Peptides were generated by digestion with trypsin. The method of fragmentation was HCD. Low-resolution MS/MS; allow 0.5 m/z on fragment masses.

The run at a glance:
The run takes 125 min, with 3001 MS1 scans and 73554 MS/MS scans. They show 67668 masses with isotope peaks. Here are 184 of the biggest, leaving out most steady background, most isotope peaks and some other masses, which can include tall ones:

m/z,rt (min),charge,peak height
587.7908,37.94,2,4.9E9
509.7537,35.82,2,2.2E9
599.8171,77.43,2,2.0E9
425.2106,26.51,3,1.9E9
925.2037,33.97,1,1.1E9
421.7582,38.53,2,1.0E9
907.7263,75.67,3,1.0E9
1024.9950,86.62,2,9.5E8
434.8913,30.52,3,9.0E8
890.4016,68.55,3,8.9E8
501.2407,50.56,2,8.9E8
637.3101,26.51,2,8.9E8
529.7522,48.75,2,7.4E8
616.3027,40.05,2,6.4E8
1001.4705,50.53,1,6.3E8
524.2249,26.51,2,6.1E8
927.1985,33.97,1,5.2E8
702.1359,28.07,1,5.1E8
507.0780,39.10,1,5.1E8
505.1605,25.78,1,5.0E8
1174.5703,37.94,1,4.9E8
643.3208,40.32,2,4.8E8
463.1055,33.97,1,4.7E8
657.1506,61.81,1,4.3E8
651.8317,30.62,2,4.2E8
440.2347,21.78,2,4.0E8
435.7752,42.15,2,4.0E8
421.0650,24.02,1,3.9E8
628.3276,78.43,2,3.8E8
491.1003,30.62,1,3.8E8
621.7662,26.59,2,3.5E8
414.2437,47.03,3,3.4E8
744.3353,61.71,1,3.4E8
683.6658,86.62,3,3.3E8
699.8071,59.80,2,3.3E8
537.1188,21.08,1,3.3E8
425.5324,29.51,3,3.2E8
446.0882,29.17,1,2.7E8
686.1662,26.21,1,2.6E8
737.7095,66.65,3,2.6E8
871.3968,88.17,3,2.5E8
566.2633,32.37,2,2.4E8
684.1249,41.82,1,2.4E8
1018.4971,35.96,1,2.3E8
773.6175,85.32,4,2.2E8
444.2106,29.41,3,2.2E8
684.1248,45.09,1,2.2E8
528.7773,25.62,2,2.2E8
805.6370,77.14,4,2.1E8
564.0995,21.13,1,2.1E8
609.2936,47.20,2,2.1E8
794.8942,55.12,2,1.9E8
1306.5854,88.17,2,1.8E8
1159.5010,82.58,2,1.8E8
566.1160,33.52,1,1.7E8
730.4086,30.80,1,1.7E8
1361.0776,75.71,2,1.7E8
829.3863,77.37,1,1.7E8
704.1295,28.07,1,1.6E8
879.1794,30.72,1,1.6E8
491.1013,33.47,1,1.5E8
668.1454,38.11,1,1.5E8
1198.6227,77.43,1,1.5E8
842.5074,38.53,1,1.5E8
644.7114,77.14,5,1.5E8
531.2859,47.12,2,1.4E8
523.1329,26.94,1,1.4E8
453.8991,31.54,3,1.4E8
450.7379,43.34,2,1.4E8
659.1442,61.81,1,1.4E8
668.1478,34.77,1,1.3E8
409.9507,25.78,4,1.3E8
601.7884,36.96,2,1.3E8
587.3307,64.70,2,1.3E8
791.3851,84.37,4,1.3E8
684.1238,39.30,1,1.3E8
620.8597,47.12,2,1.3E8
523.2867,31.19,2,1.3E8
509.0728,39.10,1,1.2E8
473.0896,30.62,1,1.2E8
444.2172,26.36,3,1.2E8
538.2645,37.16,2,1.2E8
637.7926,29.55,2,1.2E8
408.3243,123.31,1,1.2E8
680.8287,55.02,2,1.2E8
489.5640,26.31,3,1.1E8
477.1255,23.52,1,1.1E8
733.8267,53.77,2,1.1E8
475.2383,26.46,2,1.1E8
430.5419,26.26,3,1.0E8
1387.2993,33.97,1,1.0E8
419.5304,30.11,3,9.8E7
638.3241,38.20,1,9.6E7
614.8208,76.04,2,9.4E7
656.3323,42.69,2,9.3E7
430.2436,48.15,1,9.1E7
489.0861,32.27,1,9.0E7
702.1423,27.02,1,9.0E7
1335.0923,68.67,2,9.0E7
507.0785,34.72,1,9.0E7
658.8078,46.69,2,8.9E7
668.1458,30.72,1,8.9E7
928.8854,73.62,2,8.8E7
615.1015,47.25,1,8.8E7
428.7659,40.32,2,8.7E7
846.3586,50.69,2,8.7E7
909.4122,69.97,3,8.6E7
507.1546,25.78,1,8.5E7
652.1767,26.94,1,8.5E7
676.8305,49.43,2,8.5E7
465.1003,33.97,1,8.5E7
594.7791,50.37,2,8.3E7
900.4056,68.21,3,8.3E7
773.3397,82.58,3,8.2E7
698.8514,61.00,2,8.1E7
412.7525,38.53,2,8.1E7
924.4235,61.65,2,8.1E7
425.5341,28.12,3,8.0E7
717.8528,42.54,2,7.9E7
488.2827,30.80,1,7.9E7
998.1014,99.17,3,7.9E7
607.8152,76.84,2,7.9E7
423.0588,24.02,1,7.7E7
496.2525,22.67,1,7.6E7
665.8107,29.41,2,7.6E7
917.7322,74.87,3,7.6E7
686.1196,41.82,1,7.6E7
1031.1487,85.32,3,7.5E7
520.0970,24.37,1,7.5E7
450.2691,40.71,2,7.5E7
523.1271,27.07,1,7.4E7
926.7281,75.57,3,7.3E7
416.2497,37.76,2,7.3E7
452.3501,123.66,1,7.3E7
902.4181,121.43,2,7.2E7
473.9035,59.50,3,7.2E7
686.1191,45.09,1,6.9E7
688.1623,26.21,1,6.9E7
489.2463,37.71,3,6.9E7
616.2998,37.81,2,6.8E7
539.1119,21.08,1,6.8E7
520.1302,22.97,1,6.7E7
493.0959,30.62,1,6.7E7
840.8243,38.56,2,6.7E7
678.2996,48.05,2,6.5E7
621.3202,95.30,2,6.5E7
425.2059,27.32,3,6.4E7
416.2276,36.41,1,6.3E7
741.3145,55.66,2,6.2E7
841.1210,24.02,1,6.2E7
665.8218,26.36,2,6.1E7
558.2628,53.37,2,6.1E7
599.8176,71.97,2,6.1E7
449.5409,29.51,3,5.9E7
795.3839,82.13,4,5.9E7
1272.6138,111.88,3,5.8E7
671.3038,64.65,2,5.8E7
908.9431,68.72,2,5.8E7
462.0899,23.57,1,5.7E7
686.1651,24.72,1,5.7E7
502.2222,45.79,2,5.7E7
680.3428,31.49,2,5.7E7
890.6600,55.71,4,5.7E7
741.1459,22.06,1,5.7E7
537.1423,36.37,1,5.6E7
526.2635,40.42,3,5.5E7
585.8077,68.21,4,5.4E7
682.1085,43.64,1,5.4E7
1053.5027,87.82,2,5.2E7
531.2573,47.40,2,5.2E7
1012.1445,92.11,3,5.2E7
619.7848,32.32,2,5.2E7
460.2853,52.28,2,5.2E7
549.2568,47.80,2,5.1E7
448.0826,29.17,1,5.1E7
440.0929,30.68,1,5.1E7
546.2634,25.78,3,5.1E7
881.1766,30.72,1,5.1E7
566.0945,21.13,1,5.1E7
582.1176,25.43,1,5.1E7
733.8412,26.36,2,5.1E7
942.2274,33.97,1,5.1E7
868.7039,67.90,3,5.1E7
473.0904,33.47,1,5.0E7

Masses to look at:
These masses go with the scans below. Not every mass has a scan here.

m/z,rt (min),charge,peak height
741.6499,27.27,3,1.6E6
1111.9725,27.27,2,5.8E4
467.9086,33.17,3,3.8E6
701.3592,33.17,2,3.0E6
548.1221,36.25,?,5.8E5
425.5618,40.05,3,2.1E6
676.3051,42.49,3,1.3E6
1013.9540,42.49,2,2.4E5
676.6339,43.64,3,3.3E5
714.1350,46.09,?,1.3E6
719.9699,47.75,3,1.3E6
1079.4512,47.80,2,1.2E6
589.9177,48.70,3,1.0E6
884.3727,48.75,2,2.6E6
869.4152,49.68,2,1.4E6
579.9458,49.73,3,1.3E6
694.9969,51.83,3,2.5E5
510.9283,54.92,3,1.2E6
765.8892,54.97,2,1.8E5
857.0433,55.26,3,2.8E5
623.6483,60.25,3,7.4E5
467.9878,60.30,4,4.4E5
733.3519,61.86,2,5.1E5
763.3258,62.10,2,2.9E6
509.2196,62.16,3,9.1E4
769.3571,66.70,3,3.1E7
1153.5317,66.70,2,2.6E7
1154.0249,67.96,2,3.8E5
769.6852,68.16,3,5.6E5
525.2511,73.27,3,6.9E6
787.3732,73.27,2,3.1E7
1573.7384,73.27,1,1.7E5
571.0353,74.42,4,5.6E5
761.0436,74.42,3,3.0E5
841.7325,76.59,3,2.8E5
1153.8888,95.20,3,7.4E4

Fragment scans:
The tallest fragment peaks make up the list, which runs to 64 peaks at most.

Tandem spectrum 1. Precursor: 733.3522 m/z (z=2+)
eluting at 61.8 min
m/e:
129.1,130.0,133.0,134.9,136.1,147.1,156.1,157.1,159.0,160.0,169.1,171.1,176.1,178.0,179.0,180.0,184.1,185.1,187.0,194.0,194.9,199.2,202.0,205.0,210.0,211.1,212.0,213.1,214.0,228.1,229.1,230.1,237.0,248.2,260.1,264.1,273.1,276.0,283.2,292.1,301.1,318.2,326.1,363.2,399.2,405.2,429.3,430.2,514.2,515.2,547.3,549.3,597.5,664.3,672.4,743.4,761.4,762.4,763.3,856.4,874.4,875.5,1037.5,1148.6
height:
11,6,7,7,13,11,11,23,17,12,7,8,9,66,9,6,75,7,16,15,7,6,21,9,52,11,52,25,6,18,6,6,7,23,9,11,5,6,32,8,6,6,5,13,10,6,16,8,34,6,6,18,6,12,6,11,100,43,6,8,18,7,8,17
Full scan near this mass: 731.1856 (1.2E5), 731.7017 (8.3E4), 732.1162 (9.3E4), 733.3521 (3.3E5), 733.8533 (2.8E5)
Fragment matches: 147.1 is y1, 248.2 is y2, 363.2 is y3, 549.3 is y4, 664.3 is y5, 761.4 is y6, 874.4 is y7, 1037.5 is y8, 202.0 is b2, 301.1 is b3, 429.3 is b4, 129.1 is y1-H2O, 230.1 is y2-H2O, 743.4 is y6-H2O, 856.4 is y7-H2O, 1148.6 is y9-NH3, 184.1 is b2-H2O, 283.2 is b3-H2O, 273.1 is a3, 136.1 is Y immonium, 159.0 is W immonium, 762.4 is y6 isotope, 875.5 is y7 isotope
Best match: (cam)-GSVQYLPDWDTK, probability 75%

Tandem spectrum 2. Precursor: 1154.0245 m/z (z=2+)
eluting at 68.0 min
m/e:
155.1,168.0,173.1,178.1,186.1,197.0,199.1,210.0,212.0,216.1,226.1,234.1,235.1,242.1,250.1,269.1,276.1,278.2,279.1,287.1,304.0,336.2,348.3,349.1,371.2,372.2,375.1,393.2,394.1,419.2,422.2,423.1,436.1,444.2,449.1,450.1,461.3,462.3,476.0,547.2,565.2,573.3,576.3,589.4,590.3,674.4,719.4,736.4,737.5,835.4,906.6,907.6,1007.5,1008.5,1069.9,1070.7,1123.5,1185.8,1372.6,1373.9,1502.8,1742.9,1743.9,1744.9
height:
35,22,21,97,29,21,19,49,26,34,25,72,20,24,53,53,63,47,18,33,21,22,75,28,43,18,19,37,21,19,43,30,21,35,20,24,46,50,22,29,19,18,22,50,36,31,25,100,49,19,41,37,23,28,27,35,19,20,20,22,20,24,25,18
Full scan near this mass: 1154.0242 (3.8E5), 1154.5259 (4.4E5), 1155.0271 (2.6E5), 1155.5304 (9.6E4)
Fragment matches: 234.1 is y2, 462.3 is y4, 590.3 is y5, 737.5 is y6, 1070.7 is y9, 1185.8 is y10, 1502.8 is y13, 1743.9 is y16, 173.1 is b2, 287.1 is b3, 450.1 is b4, 216.1 is y2-H2O, 573.3 is y5-NH3, 719.4 is y6-H2O, 155.1 is b2-H2O, 269.1 is b3-H2O, 547.2 is b5-NH3, 1372.6 is a13, 1744.9 is y16 isotope
Best match: ATNYNPGSESTDYGIFQIN(deam)SK, probability 65% or ATNYNPGSESTDYGIFQ(deam)INSK, probability 20% or ATNYN(deam)PGSESTDYGIFQINSK, probability 10%
The site of the modification is ambiguous.

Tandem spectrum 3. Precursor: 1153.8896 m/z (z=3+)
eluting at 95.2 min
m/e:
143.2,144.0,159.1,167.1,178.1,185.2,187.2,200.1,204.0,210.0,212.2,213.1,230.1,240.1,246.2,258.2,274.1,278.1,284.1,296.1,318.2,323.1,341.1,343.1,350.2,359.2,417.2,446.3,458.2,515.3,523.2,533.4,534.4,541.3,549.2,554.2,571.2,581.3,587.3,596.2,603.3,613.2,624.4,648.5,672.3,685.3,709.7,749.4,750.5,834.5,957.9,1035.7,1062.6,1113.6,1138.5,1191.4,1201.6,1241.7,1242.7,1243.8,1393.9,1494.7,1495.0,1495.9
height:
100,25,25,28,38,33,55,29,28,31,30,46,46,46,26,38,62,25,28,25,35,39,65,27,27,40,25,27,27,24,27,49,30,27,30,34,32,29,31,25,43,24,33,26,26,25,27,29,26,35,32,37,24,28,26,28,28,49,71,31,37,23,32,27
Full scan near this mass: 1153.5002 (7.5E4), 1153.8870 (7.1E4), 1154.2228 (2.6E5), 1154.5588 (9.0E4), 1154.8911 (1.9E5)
Fragment matches: 246.2 is y2, 446.3 is y4, 533.4 is y5, 648.5 is y6, 834.5 is y7, 1062.6 is y9, 1494.7 is y13, 1495.0 is y27^2+, 258.2 is b2, 359.2 is b3, 587.3 is b5, 515.3 is y5-H2O, 240.1 is b2-H2O, 1242.7 is b12-H2O, 143.2 is a1, 230.1 is a2, 159.1 is W immonium, 1243.8 is b12-H2O isotope
Best match: (cam)-LSTIDESGSILSDISFDKTDESLDWDSSLVK, probability 25%

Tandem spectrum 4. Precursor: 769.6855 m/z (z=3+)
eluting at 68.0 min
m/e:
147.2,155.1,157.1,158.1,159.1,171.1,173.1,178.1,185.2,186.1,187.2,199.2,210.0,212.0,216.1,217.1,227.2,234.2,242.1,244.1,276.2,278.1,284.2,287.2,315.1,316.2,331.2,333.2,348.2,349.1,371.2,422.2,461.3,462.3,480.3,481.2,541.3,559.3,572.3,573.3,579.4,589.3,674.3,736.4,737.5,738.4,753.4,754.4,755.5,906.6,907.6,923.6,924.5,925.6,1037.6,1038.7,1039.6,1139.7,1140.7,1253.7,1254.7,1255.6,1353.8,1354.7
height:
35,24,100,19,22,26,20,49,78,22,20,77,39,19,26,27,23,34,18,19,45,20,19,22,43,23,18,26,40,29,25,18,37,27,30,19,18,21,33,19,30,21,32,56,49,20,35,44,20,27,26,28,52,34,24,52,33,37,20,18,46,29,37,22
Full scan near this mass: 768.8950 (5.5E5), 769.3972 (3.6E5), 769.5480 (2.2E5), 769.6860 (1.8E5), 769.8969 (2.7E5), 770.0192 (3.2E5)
Fragment matches: 147.2 is y1, 234.2 is y2, 348.2 is y3, 461.3 is y4, 589.3 is y5, 736.4 is y6, 906.6 is y8, 173.1 is b2, 287.2 is b3, 1037.6 is b19^2+, 216.1 is y2-H2O, 217.1 is y2-NH3, 331.2 is y3-NH3, 572.3 is y5-NH3, 155.1 is b2-H2O
Best match: ATNYN(deam)PGSESTDYGIFQINSK, probability 55% or ATN(deam)YNPGSESTDYGIFQINSK, probability 15%
The site of the modification is ambiguous.

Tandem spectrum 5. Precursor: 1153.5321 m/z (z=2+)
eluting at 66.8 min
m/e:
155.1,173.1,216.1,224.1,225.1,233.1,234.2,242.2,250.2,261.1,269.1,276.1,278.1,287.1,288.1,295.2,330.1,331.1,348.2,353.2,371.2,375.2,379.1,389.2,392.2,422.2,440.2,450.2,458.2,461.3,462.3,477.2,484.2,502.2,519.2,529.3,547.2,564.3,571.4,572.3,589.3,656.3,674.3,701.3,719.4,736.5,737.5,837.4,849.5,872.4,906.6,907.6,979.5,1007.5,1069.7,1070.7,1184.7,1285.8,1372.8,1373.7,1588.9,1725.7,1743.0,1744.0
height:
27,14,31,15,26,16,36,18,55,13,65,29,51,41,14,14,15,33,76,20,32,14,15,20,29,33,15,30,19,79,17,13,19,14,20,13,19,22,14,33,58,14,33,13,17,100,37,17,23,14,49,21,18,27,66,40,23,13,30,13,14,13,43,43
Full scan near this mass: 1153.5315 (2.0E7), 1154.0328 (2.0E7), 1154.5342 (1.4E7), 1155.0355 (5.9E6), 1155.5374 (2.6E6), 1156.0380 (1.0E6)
Fragment matches: 234.2 is y2, 348.2 is y3, 461.3 is y4, 589.3 is y5, 736.5 is y6, 849.5 is y7, 906.6 is y8, 1069.7 is y9, 1184.7 is y10, 1285.8 is y11, 1372.8 is y12, 1588.9 is y14, 1743.0 is y16, 173.1 is b2, 287.1 is b3, 450.2 is b4, 564.3 is b5, 330.1 is y3-H2O, 571.4 is y5-H2O, 572.3 is y5-NH3, 719.4 is y6-NH3, 1725.7 is y16-NH3, 155.1 is b2-H2O, 269.1 is b3-H2O, 547.2 is b5-NH3, 701.3 is b7-NH3, 462.3 is y4 isotope, 737.5 is y6 isotope, 907.6 is y8 isotope, 1070.7 is y9 isotope, 1373.7 is y12 isotope, 1744.0 is y16 isotope
Best match: ATNYNPGSESTDYGIFQINSK, probability 99%

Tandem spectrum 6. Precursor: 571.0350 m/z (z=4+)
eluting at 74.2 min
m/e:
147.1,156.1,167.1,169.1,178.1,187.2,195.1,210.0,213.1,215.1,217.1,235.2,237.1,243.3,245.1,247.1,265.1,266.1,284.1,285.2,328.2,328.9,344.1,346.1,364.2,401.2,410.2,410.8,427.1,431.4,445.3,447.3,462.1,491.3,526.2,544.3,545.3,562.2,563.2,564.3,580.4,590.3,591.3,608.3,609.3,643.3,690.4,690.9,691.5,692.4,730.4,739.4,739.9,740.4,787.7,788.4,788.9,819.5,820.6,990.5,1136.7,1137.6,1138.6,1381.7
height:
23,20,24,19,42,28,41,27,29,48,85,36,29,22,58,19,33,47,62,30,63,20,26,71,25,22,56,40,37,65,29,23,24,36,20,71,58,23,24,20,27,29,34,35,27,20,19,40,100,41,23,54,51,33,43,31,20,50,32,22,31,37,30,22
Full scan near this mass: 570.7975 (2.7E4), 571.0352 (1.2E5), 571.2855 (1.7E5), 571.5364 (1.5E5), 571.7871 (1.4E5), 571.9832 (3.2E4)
Fragment matches: 147.1 is y1, 284.1 is y2, 431.4 is y3, 544.3 is y4, 691.5 is y5, 819.5 is y6, 1136.7 is y9, 690.9 is y11^2+, 739.4 is y12^2+, 788.4 is y13^2+, 215.1 is b2, 344.1 is b3, 445.3 is b4, 608.3 is b5, 266.1 is y2-H2O, 730.4 is y12-H2O^2+, 590.3 is b5-H2O, 990.5 is b17-H2O^2+, 187.2 is a2, 692.4 is y5 isotope, 820.6 is y6 isotope
Best match: VDETYVPPPFSDDKFIFHK, probability 99%

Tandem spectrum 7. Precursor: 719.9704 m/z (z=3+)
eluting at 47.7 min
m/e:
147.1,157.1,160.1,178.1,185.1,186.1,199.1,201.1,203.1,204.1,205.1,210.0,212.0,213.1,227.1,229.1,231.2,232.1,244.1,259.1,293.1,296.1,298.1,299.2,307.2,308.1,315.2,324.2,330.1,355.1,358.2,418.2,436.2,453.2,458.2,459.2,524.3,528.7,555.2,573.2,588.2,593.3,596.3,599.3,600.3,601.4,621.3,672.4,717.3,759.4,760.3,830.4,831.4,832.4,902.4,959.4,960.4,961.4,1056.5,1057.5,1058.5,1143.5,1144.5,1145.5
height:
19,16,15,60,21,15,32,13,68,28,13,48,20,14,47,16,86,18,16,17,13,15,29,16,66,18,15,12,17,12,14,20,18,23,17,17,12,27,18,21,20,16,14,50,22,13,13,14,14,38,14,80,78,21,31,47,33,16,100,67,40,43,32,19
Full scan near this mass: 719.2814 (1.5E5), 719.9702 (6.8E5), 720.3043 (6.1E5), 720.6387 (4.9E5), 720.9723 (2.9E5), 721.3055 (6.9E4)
Fragment matches: 147.1 is y1, 307.2 is y2, 436.2 is y3, 599.3 is y4, 759.4 is y5, 830.4 is y6, 959.4 is y7, 1056.5 is y8, 528.7 is y8^2+, 1143.5 is y9, 231.2 is b2, 330.1 is b3, 588.2 is b5, 717.3 is b6, 902.4 is b8, 418.2 is y3-H2O, 203.1 is a2, 600.3 is y4 isotope, 760.3 is y5 isotope, 960.4 is y7 isotope, 1057.5 is y8 isotope, 1144.5 is y9 isotope
Best match: TEVEEENALSPEAC(cam)YEC(cam)K, probability 99%

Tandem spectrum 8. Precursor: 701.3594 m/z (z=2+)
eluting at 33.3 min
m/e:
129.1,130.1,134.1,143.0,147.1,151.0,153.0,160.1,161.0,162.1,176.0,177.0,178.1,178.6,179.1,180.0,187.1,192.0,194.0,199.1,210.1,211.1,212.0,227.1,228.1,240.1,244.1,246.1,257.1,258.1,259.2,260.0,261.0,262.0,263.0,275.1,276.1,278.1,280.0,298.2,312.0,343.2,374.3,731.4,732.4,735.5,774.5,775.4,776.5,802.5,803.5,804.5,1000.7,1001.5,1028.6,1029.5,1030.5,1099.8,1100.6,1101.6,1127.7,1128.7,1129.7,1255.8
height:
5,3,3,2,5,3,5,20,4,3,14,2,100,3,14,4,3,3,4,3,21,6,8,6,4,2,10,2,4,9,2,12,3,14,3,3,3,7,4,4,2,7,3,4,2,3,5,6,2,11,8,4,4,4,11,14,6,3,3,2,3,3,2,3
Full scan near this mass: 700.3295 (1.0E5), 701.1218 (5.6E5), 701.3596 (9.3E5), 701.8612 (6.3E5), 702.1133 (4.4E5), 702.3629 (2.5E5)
Fragment matches: 147.1 is y1, 275.1 is y2, 374.3 is y3, 343.2 is b3, 731.4 is b7, 802.5 is b8, 1028.6 is b10, 1127.7 is b11, 1255.8 is b12, 129.1 is y1-H2O, 257.1 is y2-H2O, 258.1 is y2-NH3, 210.1 is b2-H2O, 732.4 is b7 isotope
Best match: ARDPSGFAPEVQK, probability 99%

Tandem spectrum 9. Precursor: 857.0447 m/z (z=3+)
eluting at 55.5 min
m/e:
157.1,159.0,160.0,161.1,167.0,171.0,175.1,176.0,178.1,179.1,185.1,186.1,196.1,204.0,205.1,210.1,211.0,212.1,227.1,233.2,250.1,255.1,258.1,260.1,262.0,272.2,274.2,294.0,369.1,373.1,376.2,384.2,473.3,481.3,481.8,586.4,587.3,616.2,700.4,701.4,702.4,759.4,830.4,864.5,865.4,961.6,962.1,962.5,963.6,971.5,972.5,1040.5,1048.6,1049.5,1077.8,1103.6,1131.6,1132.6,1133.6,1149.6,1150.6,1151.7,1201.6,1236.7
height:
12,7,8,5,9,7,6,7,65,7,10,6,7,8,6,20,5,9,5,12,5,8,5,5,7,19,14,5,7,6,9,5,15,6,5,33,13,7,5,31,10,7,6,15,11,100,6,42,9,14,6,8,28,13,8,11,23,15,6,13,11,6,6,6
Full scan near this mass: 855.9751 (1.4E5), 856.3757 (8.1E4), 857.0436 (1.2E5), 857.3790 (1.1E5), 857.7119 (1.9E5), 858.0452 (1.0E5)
Fragment matches: no ion series assigned
Best match: not identified

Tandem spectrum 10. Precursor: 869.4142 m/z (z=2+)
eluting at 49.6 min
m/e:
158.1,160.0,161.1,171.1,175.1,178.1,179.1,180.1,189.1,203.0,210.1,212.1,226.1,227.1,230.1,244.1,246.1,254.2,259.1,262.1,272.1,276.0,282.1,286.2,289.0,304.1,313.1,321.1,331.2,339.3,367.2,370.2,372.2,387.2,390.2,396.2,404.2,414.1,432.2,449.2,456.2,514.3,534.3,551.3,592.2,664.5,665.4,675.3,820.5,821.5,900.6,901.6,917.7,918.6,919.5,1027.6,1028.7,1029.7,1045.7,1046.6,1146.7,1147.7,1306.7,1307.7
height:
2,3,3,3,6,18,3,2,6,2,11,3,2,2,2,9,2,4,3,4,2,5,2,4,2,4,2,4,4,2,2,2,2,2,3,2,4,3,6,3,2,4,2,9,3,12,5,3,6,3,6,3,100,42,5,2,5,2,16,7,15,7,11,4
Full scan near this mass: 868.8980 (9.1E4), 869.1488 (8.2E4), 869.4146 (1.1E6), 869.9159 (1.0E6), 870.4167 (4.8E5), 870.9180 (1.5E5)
Fragment matches: 175.1 is y1, 551.3 is y4, 664.5 is y5, 820.5 is y7, 917.7 is y8, 1045.7 is y9, 1146.7 is y10, 1306.7 is y11, 189.1 is b2, 304.1 is b3, 432.2 is b4, 592.2 is b5, 158.1 is y1-NH3, 259.1 is y2-NH3, 387.2 is y3-NH3, 534.3 is y4-NH3, 1027.6 is y9-H2O, 1028.7 is y9-NH3, 171.1 is b2-H2O, 286.2 is b3-H2O, 414.1 is b4-H2O, 675.3 is b6-H2O, 821.5 is y7 isotope, 918.6 is y8 isotope, 1029.7 is y9-NH3 isotope, 1147.7 is y10 isotope, 1307.7 is y11 isotope
Best match: TSDQC(cam)TQPGVIFQTR, probability 99%

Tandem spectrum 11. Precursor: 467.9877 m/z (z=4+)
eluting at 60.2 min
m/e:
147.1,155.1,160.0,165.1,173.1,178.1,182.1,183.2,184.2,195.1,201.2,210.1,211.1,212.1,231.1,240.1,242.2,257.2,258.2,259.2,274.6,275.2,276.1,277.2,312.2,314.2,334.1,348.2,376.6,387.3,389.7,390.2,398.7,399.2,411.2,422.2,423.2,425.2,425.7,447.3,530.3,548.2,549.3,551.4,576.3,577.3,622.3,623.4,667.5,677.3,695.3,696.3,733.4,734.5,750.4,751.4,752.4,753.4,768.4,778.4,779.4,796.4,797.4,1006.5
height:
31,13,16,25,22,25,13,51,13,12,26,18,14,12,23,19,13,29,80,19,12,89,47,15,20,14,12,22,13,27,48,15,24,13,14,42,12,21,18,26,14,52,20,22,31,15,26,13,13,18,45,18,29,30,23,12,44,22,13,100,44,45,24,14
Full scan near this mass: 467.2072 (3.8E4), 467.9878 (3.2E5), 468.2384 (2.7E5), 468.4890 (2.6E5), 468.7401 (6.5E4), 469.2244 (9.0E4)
Fragment matches: 147.1 is y1, 275.2 is y2, 422.2 is y3, 551.4 is y4, 622.3 is y5, 750.4 is y6, 210.1 is b4^2+, 548.2 is b5, 274.6 is b5^2+, 695.3 is b6, 348.2 is b6^2+, 796.4 is b7, 398.7 is b7^2+, 447.3 is b8^2+, 1006.5 is b9, 258.2 is y2-NH3, 677.3 is b6-H2O, 257.2 is y2-H2O or b2-H2O, 423.2 is y3 isotope, 549.3 is b5 isotope, 623.4 is y5 isotope, 696.3 is b6 isotope, 751.4 is y6 isotope, 797.4 is b7 isotope
Best match: HHGSEFTPLLQAEFQK, probability 99%

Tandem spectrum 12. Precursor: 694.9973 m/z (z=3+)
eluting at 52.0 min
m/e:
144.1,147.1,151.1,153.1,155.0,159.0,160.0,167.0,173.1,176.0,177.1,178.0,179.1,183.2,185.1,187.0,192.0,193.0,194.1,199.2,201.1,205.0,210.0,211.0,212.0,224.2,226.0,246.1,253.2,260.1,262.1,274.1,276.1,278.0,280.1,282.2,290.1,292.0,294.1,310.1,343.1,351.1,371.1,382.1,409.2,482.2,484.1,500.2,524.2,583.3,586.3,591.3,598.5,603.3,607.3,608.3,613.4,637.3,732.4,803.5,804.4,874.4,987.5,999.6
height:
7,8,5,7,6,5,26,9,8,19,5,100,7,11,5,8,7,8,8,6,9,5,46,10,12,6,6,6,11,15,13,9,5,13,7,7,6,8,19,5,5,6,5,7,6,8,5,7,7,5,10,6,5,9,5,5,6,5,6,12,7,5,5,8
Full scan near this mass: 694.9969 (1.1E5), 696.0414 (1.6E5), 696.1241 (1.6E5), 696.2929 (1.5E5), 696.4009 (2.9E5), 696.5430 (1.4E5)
Fragment matches: 147.1 is y1, 276.1 is y2, 603.3 is y5, 732.4 is y6, 803.5 is y7, 874.4 is y8, 987.5 is y9, 173.1 is b2, 310.1 is b3, 409.2 is b4, 524.2 is b5, 637.3 is b6, 999.6 is b9, 586.3 is y5-NH3, 282.2 is a3, 804.4 is y7 isotope
Best match: GDHVDLTTC(cam)PLAAEAQQEK, probability 99%

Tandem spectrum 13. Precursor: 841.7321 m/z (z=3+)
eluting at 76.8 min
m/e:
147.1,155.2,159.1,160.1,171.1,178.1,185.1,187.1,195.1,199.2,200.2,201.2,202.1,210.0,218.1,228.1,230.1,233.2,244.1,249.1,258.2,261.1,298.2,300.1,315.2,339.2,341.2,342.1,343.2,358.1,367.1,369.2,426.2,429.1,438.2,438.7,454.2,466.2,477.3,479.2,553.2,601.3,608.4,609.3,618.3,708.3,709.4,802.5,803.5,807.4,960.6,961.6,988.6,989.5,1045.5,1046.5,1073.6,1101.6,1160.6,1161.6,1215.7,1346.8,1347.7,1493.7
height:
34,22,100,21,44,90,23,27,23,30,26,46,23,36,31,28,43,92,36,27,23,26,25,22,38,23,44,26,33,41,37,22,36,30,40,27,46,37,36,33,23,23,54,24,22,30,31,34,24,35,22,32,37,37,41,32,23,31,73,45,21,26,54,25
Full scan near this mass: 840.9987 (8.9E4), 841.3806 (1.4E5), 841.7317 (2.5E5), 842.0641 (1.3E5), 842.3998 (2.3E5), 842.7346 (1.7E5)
Fragment matches: 147.1 is y1, 218.1 is y2, 477.3 is y5, 608.4 is y6, 802.5 is y8, 1045.5 is y10, 1160.6 is y11, 1346.8 is y13, 1493.7 is y14, 261.1 is b2, 618.3 is b5, 601.3 is b5-NH3, 233.2 is a2, 609.3 is y6 isotope, 1046.5 is y10 isotope, 1161.6 is y11 isotope
Best match: FLQDNIVAEFSVDENGHMSATAK, probability 99%

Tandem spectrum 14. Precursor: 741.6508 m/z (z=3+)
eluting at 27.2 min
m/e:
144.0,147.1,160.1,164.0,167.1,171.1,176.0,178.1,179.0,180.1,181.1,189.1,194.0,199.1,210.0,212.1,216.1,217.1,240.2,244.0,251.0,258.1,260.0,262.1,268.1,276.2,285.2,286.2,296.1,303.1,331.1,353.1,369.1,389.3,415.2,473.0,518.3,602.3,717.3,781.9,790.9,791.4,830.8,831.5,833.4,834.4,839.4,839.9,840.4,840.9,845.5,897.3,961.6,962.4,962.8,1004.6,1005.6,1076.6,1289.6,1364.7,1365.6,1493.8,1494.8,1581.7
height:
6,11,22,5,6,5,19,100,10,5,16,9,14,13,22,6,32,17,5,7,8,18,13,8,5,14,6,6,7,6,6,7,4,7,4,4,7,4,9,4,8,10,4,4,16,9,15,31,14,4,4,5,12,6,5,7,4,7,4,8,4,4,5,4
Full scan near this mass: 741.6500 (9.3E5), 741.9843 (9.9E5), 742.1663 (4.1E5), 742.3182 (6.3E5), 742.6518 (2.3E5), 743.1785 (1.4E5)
Fragment matches: 147.1 is y1, 276.2 is y2, 389.3 is y3, 518.3 is y4, 260.0 is y4^2+, 833.4 is y7, 961.6 is y8, 1076.6 is y9, 1364.7 is y11, 1493.8 is y12, 790.9 is y13^2+, 839.4 is y14^2+, 1004.6 is y17^2+, 216.1 is b2, 303.1 is b3, 258.1 is y2-H2O, 781.9 is y13-H2O^2+, 199.1 is b2-NH3, 285.2 is b3-H2O, 286.2 is b3-NH3, 415.2 is b4-NH3, 834.4 is y7 isotope, 962.4 is y8 isotope, 1365.6 is y11 isotope, 1494.8 is y12 isotope
Best match: SQSENPSEC(cam)QDKGEEELEK, probability 99%

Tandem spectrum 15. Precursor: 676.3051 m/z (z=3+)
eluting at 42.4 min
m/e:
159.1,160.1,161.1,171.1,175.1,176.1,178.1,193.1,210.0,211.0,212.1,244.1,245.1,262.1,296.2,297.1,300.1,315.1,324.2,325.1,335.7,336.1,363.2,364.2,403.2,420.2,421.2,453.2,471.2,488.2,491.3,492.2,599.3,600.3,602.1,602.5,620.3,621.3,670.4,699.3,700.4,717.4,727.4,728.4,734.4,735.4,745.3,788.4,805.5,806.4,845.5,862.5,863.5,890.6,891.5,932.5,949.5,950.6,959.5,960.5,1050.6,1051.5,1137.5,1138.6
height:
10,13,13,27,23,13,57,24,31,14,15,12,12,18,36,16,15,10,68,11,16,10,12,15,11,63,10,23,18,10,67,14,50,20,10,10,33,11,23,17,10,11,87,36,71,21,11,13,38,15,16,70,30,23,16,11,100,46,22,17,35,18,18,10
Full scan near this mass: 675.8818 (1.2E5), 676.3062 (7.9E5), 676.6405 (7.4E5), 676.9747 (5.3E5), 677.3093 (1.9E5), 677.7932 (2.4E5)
Fragment matches: 175.1 is y1, 262.1 is y2, 363.2 is y3, 420.2 is y4, 491.3 is y5, 620.3 is y6, 734.4 is y7, 805.5 is y8, 862.5 is y9, 949.5 is y10, 1050.6 is y11, 1137.5 is y12, 324.2 is b2, 599.3 is b4, 300.1 is b4^2+, 670.4 is b5, 335.7 is b5^2+, 727.4 is b6, 364.2 is b6^2+, 890.6 is b7, 717.4 is y7-NH3, 788.4 is y8-NH3, 845.5 is y9-NH3, 932.5 is y10-NH3, 453.2 is b3-H2O, 959.5 is b8-H2O, 296.2 is a2, 403.2 is y4-NH3 or y8^2+, 159.1 is W immonium, 421.2 is y4 isotope, 492.2 is y5 isotope, 600.3 is b4 isotope, 621.3 is y6 isotope, 728.4 is b6 isotope, 735.4 is y7 isotope, 806.4 is y8 isotope, 863.5 is y9 isotope, 891.5 is b7 isotope, 950.6 is y10 isotope, 1051.5 is y11 isotope, 1138.6 is y12 isotope
Best match: HWFQAGYSTSGANEAGTSR, probability 99%

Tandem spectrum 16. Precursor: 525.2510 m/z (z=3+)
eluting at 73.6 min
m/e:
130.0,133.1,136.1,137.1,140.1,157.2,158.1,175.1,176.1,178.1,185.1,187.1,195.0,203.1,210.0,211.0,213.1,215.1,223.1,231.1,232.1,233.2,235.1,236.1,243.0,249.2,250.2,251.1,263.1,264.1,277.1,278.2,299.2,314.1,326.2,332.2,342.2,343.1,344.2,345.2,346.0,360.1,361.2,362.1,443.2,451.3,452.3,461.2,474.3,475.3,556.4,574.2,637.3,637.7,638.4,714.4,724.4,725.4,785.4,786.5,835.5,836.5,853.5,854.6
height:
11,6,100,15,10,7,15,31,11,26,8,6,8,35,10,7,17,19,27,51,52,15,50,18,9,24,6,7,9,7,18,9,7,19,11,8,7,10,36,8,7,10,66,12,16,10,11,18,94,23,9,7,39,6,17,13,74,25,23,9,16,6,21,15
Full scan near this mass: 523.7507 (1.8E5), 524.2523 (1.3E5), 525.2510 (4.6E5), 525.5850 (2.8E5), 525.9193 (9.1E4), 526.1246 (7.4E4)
Fragment matches: 175.1 is y1, 232.1 is y2, 361.2 is y3, 474.3 is y4, 637.3 is y5, 724.4 is y6, 853.5 is y7, 231.1 is b2, 332.2 is b3, 461.2 is b4, 574.2 is b5, 157.2 is y1-H2O, 158.1 is y1-NH3, 215.1 is y2-NH3, 344.2 is y3-NH3, 314.1 is b3-H2O, 443.2 is b4-H2O, 556.4 is b5-H2O, 203.1 is a2, 136.1 is Y immonium, 362.1 is y3 isotope, 475.3 is y4 isotope, 725.4 is y6 isotope, 854.6 is y7 isotope
Best match: TETELFESYIEGR, probability 99%

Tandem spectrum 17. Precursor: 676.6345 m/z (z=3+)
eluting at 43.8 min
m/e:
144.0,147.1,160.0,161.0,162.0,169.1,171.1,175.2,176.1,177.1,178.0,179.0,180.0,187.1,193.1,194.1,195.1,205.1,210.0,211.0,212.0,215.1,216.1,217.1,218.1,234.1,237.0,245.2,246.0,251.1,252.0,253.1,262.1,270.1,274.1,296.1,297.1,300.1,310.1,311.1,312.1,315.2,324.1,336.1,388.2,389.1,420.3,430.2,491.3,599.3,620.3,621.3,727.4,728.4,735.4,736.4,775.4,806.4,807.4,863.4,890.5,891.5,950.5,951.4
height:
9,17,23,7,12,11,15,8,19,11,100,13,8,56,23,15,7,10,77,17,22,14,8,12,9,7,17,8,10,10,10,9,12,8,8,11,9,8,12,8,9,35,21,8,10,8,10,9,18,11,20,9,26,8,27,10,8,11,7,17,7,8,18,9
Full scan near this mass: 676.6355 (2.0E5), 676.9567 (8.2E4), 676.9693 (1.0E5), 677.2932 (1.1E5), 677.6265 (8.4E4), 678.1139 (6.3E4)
Against scan 15, this peptide measures about 0.99 Da heavier. Recurring here: scan 15's b5^2+, b6, b7, y1, y2, y4, y5 and y6.
Fragment matches: 175.2 is y1, 262.1 is y2, 420.3 is y4, 491.3 is y5, 620.3 is y6, 735.4 is y7, 806.4 is y8, 863.4 is y9, 950.5 is y10, 324.1 is b2, 599.3 is b4, 300.1 is b4^2+, 336.1 is b5^2+, 727.4 is b6, 890.5 is b7, 245.2 is y2-NH3, 296.1 is a2, 621.3 is y6 isotope, 728.4 is b6 isotope, 736.4 is y7 isotope, 807.4 is y8 isotope, 951.4 is y10 isotope
Best match: HWFQAGYSTSGAN(deam)EAGTSR, probability 98%

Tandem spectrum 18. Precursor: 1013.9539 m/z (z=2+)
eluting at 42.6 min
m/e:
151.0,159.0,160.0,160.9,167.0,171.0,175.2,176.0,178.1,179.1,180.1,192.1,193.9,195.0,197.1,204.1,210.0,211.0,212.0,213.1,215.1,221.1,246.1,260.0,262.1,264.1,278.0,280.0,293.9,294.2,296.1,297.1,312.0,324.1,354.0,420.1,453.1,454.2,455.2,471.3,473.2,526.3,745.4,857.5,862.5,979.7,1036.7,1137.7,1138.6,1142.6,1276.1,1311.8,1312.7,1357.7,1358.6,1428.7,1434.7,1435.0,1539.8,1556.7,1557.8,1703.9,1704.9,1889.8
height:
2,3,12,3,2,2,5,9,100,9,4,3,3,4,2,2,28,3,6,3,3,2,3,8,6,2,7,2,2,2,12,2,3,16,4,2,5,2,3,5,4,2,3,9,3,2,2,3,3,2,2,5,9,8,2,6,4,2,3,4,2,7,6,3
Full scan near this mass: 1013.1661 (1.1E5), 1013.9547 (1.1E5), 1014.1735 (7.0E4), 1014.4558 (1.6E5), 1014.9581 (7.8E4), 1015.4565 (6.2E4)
Same neutral mass as scan 15, in a different charge state and at about the same time. The peaks in common include scan 15's b2, y1 and y2.
Fragment matches: 175.2 is y1, 262.1 is y2, 1357.7 is y14, 1428.7 is y15, 1556.7 is y16, 1703.9 is y17, 1889.8 is y18, 324.1 is b2, 471.3 is b3, 1539.8 is y16-NH3, 296.1 is a2, 159.0 is W immonium, 1358.6 is y14 isotope, 1557.8 is y16 isotope, 1704.9 is y17 isotope
Best match: HWFQAGYSTSGANEAGTSR, probability 99%

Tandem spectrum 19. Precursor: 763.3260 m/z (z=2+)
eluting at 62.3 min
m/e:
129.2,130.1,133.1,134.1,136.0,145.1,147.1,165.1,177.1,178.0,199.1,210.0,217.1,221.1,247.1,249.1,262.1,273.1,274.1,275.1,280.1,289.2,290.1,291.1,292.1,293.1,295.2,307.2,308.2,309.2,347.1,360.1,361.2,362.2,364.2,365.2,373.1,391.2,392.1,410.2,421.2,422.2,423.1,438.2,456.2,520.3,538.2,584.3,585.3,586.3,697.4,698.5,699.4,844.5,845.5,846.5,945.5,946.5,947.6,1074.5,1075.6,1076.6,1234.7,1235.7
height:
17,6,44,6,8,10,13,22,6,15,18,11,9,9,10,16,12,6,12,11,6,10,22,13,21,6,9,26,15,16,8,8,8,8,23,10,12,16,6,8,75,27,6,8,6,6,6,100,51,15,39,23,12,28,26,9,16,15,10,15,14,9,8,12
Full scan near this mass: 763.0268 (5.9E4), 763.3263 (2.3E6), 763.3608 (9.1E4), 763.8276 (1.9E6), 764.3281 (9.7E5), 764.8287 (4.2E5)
Fragment matches: 147.1 is y1, 307.2 is y2, 364.2 is y3, 421.2 is y4, 584.3 is y5, 697.4 is y6, 844.5 is y7, 945.5 is y8, 1074.5 is y9, 1234.7 is y10, 145.1 is b2, 292.1 is b3, 129.2 is y1-H2O, 289.2 is y2-H2O, 274.1 is b3-H2O, 136.0 is Y immonium, 422.2 is y4 isotope, 585.3 is y5 isotope, 698.5 is y6 isotope
Best match: SGFC(cam)ETFIYGGC(cam)K, probability 99%

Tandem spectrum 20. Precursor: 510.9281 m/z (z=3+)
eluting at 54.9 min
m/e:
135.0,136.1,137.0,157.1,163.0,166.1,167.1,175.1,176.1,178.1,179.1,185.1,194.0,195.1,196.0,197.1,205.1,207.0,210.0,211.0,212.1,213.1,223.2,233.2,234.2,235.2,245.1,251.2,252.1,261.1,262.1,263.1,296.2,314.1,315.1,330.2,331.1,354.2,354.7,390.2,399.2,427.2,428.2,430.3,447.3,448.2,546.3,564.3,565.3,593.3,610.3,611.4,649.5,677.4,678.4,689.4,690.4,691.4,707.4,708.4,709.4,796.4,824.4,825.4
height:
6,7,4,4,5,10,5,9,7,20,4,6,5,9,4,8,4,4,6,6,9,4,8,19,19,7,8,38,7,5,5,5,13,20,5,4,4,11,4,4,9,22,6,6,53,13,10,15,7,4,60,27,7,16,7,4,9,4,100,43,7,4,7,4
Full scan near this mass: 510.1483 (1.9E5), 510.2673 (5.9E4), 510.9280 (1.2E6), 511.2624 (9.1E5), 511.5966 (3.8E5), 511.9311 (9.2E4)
Fragment matches: 175.1 is y1, 262.1 is y2, 390.2 is y3, 447.3 is y4, 610.3 is y5, 707.4 is y6, 354.2 is y6^2+, 251.2 is b2, 564.3 is b5, 677.4 is b6, 824.4 is b7, 593.3 is y5-NH3, 689.4 is y6-H2O, 690.4 is y6-NH3, 233.2 is b2-H2O, 546.3 is b5-H2O, 223.2 is a2, 136.1 is Y immonium, 448.2 is y4 isotope, 565.3 is b5 isotope, 611.4 is y5 isotope, 678.4 is b6 isotope, 691.4 is y6-NH3 isotope, 708.4 is y6 isotope, 825.4 is b7 isotope
Best match: LHPSELFPYGQSR, probability 99%

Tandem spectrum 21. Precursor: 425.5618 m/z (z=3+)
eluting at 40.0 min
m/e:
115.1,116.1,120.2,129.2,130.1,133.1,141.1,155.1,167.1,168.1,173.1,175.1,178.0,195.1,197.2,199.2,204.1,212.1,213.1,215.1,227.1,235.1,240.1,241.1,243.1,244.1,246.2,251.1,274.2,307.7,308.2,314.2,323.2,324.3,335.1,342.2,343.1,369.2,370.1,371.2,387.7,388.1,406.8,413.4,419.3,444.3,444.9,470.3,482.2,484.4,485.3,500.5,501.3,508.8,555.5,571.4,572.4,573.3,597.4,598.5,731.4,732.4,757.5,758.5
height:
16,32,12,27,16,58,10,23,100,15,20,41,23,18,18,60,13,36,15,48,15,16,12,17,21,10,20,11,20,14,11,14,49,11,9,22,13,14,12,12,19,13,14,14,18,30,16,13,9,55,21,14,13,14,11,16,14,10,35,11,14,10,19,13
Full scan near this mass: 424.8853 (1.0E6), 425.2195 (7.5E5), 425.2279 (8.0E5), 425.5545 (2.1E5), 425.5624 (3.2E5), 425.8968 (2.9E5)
Fragment matches: 175.1 is y1, 731.4 is y7, 444.3 is y8^2+, 508.8 is y9^2+, 388.1 is b3, 308.2 is b5^2+, 241.1 is b2-H2O, 274.2 is y2 or y5^2+
Best match: EEERALSSVVR, probability 99%

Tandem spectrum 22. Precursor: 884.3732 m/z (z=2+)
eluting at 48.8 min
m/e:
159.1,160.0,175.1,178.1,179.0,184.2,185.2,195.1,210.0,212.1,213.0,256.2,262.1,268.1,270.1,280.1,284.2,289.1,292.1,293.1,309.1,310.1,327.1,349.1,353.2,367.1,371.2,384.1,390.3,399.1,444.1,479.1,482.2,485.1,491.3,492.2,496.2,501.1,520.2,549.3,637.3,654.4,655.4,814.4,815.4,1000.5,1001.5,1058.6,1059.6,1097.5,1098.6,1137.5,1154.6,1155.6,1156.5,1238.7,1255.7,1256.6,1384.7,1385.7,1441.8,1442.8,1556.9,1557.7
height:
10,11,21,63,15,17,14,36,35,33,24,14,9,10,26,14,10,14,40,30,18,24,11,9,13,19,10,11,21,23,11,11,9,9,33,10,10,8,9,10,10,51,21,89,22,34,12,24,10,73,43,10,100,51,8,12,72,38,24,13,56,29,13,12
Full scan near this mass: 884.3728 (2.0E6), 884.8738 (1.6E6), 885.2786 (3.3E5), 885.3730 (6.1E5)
Fragment matches: 175.1 is y1, 289.1 is y2, 390.3 is y3, 491.3 is y4, 654.4 is y5, 814.4 is y6, 1000.5 is y7, 1097.5 is y8, 549.3 is y8^2+, 1154.6 is y9, 1255.7 is y10, 1384.7 is y11, 1441.8 is y12, 212.1 is b2, 327.1 is b3, 384.1 is b4, 637.3 is y5-NH3, 1137.5 is y9-NH3, 1238.7 is y10-NH3, 195.1 is b2-NH3, 309.1 is b3-H2O, 310.1 is b3-NH3, 367.1 is b4-NH3, 496.2 is b5-NH3, 184.2 is a2, 159.1 is W immonium, 492.2 is y4 isotope, 655.4 is y5 isotope, 815.4 is y6 isotope, 1001.5 is y7 isotope, 1098.6 is y8 isotope, 1155.6 is y9 isotope, 1256.6 is y10 isotope, 1385.7 is y11 isotope, 1442.8 is y12 isotope
Best match: NPDGETGPWC(cam)YTTNR, probability 99%

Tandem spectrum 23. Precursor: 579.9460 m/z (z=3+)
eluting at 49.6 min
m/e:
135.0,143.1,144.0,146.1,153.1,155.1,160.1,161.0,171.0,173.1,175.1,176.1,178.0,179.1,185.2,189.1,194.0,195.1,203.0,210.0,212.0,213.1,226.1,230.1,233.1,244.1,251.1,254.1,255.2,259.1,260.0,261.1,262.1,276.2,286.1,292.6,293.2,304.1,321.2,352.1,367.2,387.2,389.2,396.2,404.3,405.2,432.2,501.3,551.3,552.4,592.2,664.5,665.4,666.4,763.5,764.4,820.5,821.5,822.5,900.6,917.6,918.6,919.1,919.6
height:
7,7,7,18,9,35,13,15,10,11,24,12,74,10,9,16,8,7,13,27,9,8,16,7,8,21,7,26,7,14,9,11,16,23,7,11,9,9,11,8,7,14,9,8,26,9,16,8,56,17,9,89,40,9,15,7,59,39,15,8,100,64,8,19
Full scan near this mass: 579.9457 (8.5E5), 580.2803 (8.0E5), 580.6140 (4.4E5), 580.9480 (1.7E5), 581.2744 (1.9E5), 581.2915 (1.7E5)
The same neutral mass as scan 10, at another charge and at about the same time. Shared peaks include that scan's b3, b4, b5, y1, y4, y5, y7 and y8.
Fragment matches: 175.1 is y1, 404.3 is y3, 551.3 is y4, 664.5 is y5, 763.5 is y6, 820.5 is y7, 917.6 is y8, 189.1 is b2, 304.1 is b3, 432.2 is b4, 592.2 is b5, 259.1 is y2-NH3, 171.0 is b2-H2O, 286.1 is b3-H2O, 161.0 is a2, 276.2 is y2 or a3, 405.2 is y3 isotope, 552.4 is y4 isotope, 665.4 is y5 isotope, 764.4 is y6 isotope, 821.5 is y7 isotope, 918.6 is y8 isotope
Best match: TSDQC(cam)TQPGVIFQTR, probability 99%

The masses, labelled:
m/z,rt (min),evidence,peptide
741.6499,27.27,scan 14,SQSENPSEC(cam)QDKGEEELEK
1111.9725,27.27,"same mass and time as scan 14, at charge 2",SQSENPSEC(cam)QDKGEEELEK
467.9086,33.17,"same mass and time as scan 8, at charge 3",ARDPSGFAPEVQK
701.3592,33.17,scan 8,ARDPSGFAPEVQK
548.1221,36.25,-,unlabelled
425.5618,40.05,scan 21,EEERALSSVVR
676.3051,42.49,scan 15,HWFQAGYSTSGANEAGTSR
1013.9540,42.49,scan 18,HWFQAGYSTSGANEAGTSR
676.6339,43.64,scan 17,HWFQAGYSTSGAN(deam)EAGTSR
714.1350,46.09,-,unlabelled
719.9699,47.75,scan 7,TEVEEENALSPEAC(cam)YEC(cam)K
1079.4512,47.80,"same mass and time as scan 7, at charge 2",TEVEEENALSPEAC(cam)YEC(cam)K
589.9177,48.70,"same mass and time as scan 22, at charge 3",NPDGETGPWC(cam)YTTNR
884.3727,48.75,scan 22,NPDGETGPWC(cam)YTTNR
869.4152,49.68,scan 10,TSDQC(cam)TQPGVIFQTR
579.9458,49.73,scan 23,TSDQC(cam)TQPGVIFQTR
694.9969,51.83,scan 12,GDHVDLTTC(cam)PLAAEAQQEK
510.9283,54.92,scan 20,LHPSELFPYGQSR
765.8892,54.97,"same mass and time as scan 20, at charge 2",LHPSELFPYGQSR
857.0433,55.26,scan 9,unlabelled
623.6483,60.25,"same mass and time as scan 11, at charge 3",HHGSEFTPLLQAEFQK
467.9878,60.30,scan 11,HHGSEFTPLLQAEFQK
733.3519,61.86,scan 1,(cam)-GSVQYLPDWDTK (uncertain)
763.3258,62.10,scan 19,SGFC(cam)ETFIYGGC(cam)K
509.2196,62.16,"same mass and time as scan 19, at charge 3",SGFC(cam)ETFIYGGC(cam)K
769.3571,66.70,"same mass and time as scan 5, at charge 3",ATNYNPGSESTDYGIFQINSK
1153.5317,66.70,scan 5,ATNYNPGSESTDYGIFQINSK
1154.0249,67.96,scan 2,ATNYNPGSESTDYGIFQIN(deam)SK (site uncertain)
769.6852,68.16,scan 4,ATNYN(deam)PGSESTDYGIFQINSK (uncertain)
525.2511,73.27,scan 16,TETELFESYIEGR
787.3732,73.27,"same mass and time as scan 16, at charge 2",TETELFESYIEGR
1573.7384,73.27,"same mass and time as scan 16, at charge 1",TETELFESYIEGR
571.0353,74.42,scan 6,VDETYVPPPFSDDKFIFHK
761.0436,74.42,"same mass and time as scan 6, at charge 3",VDETYVPPPFSDDKFIFHK
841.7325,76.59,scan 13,FLQDNIVAEFSVDENGHMSATAK
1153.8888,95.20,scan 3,(cam)-LSTIDESGSILSDISFDKTDESLDWDSSLVK (only a guess)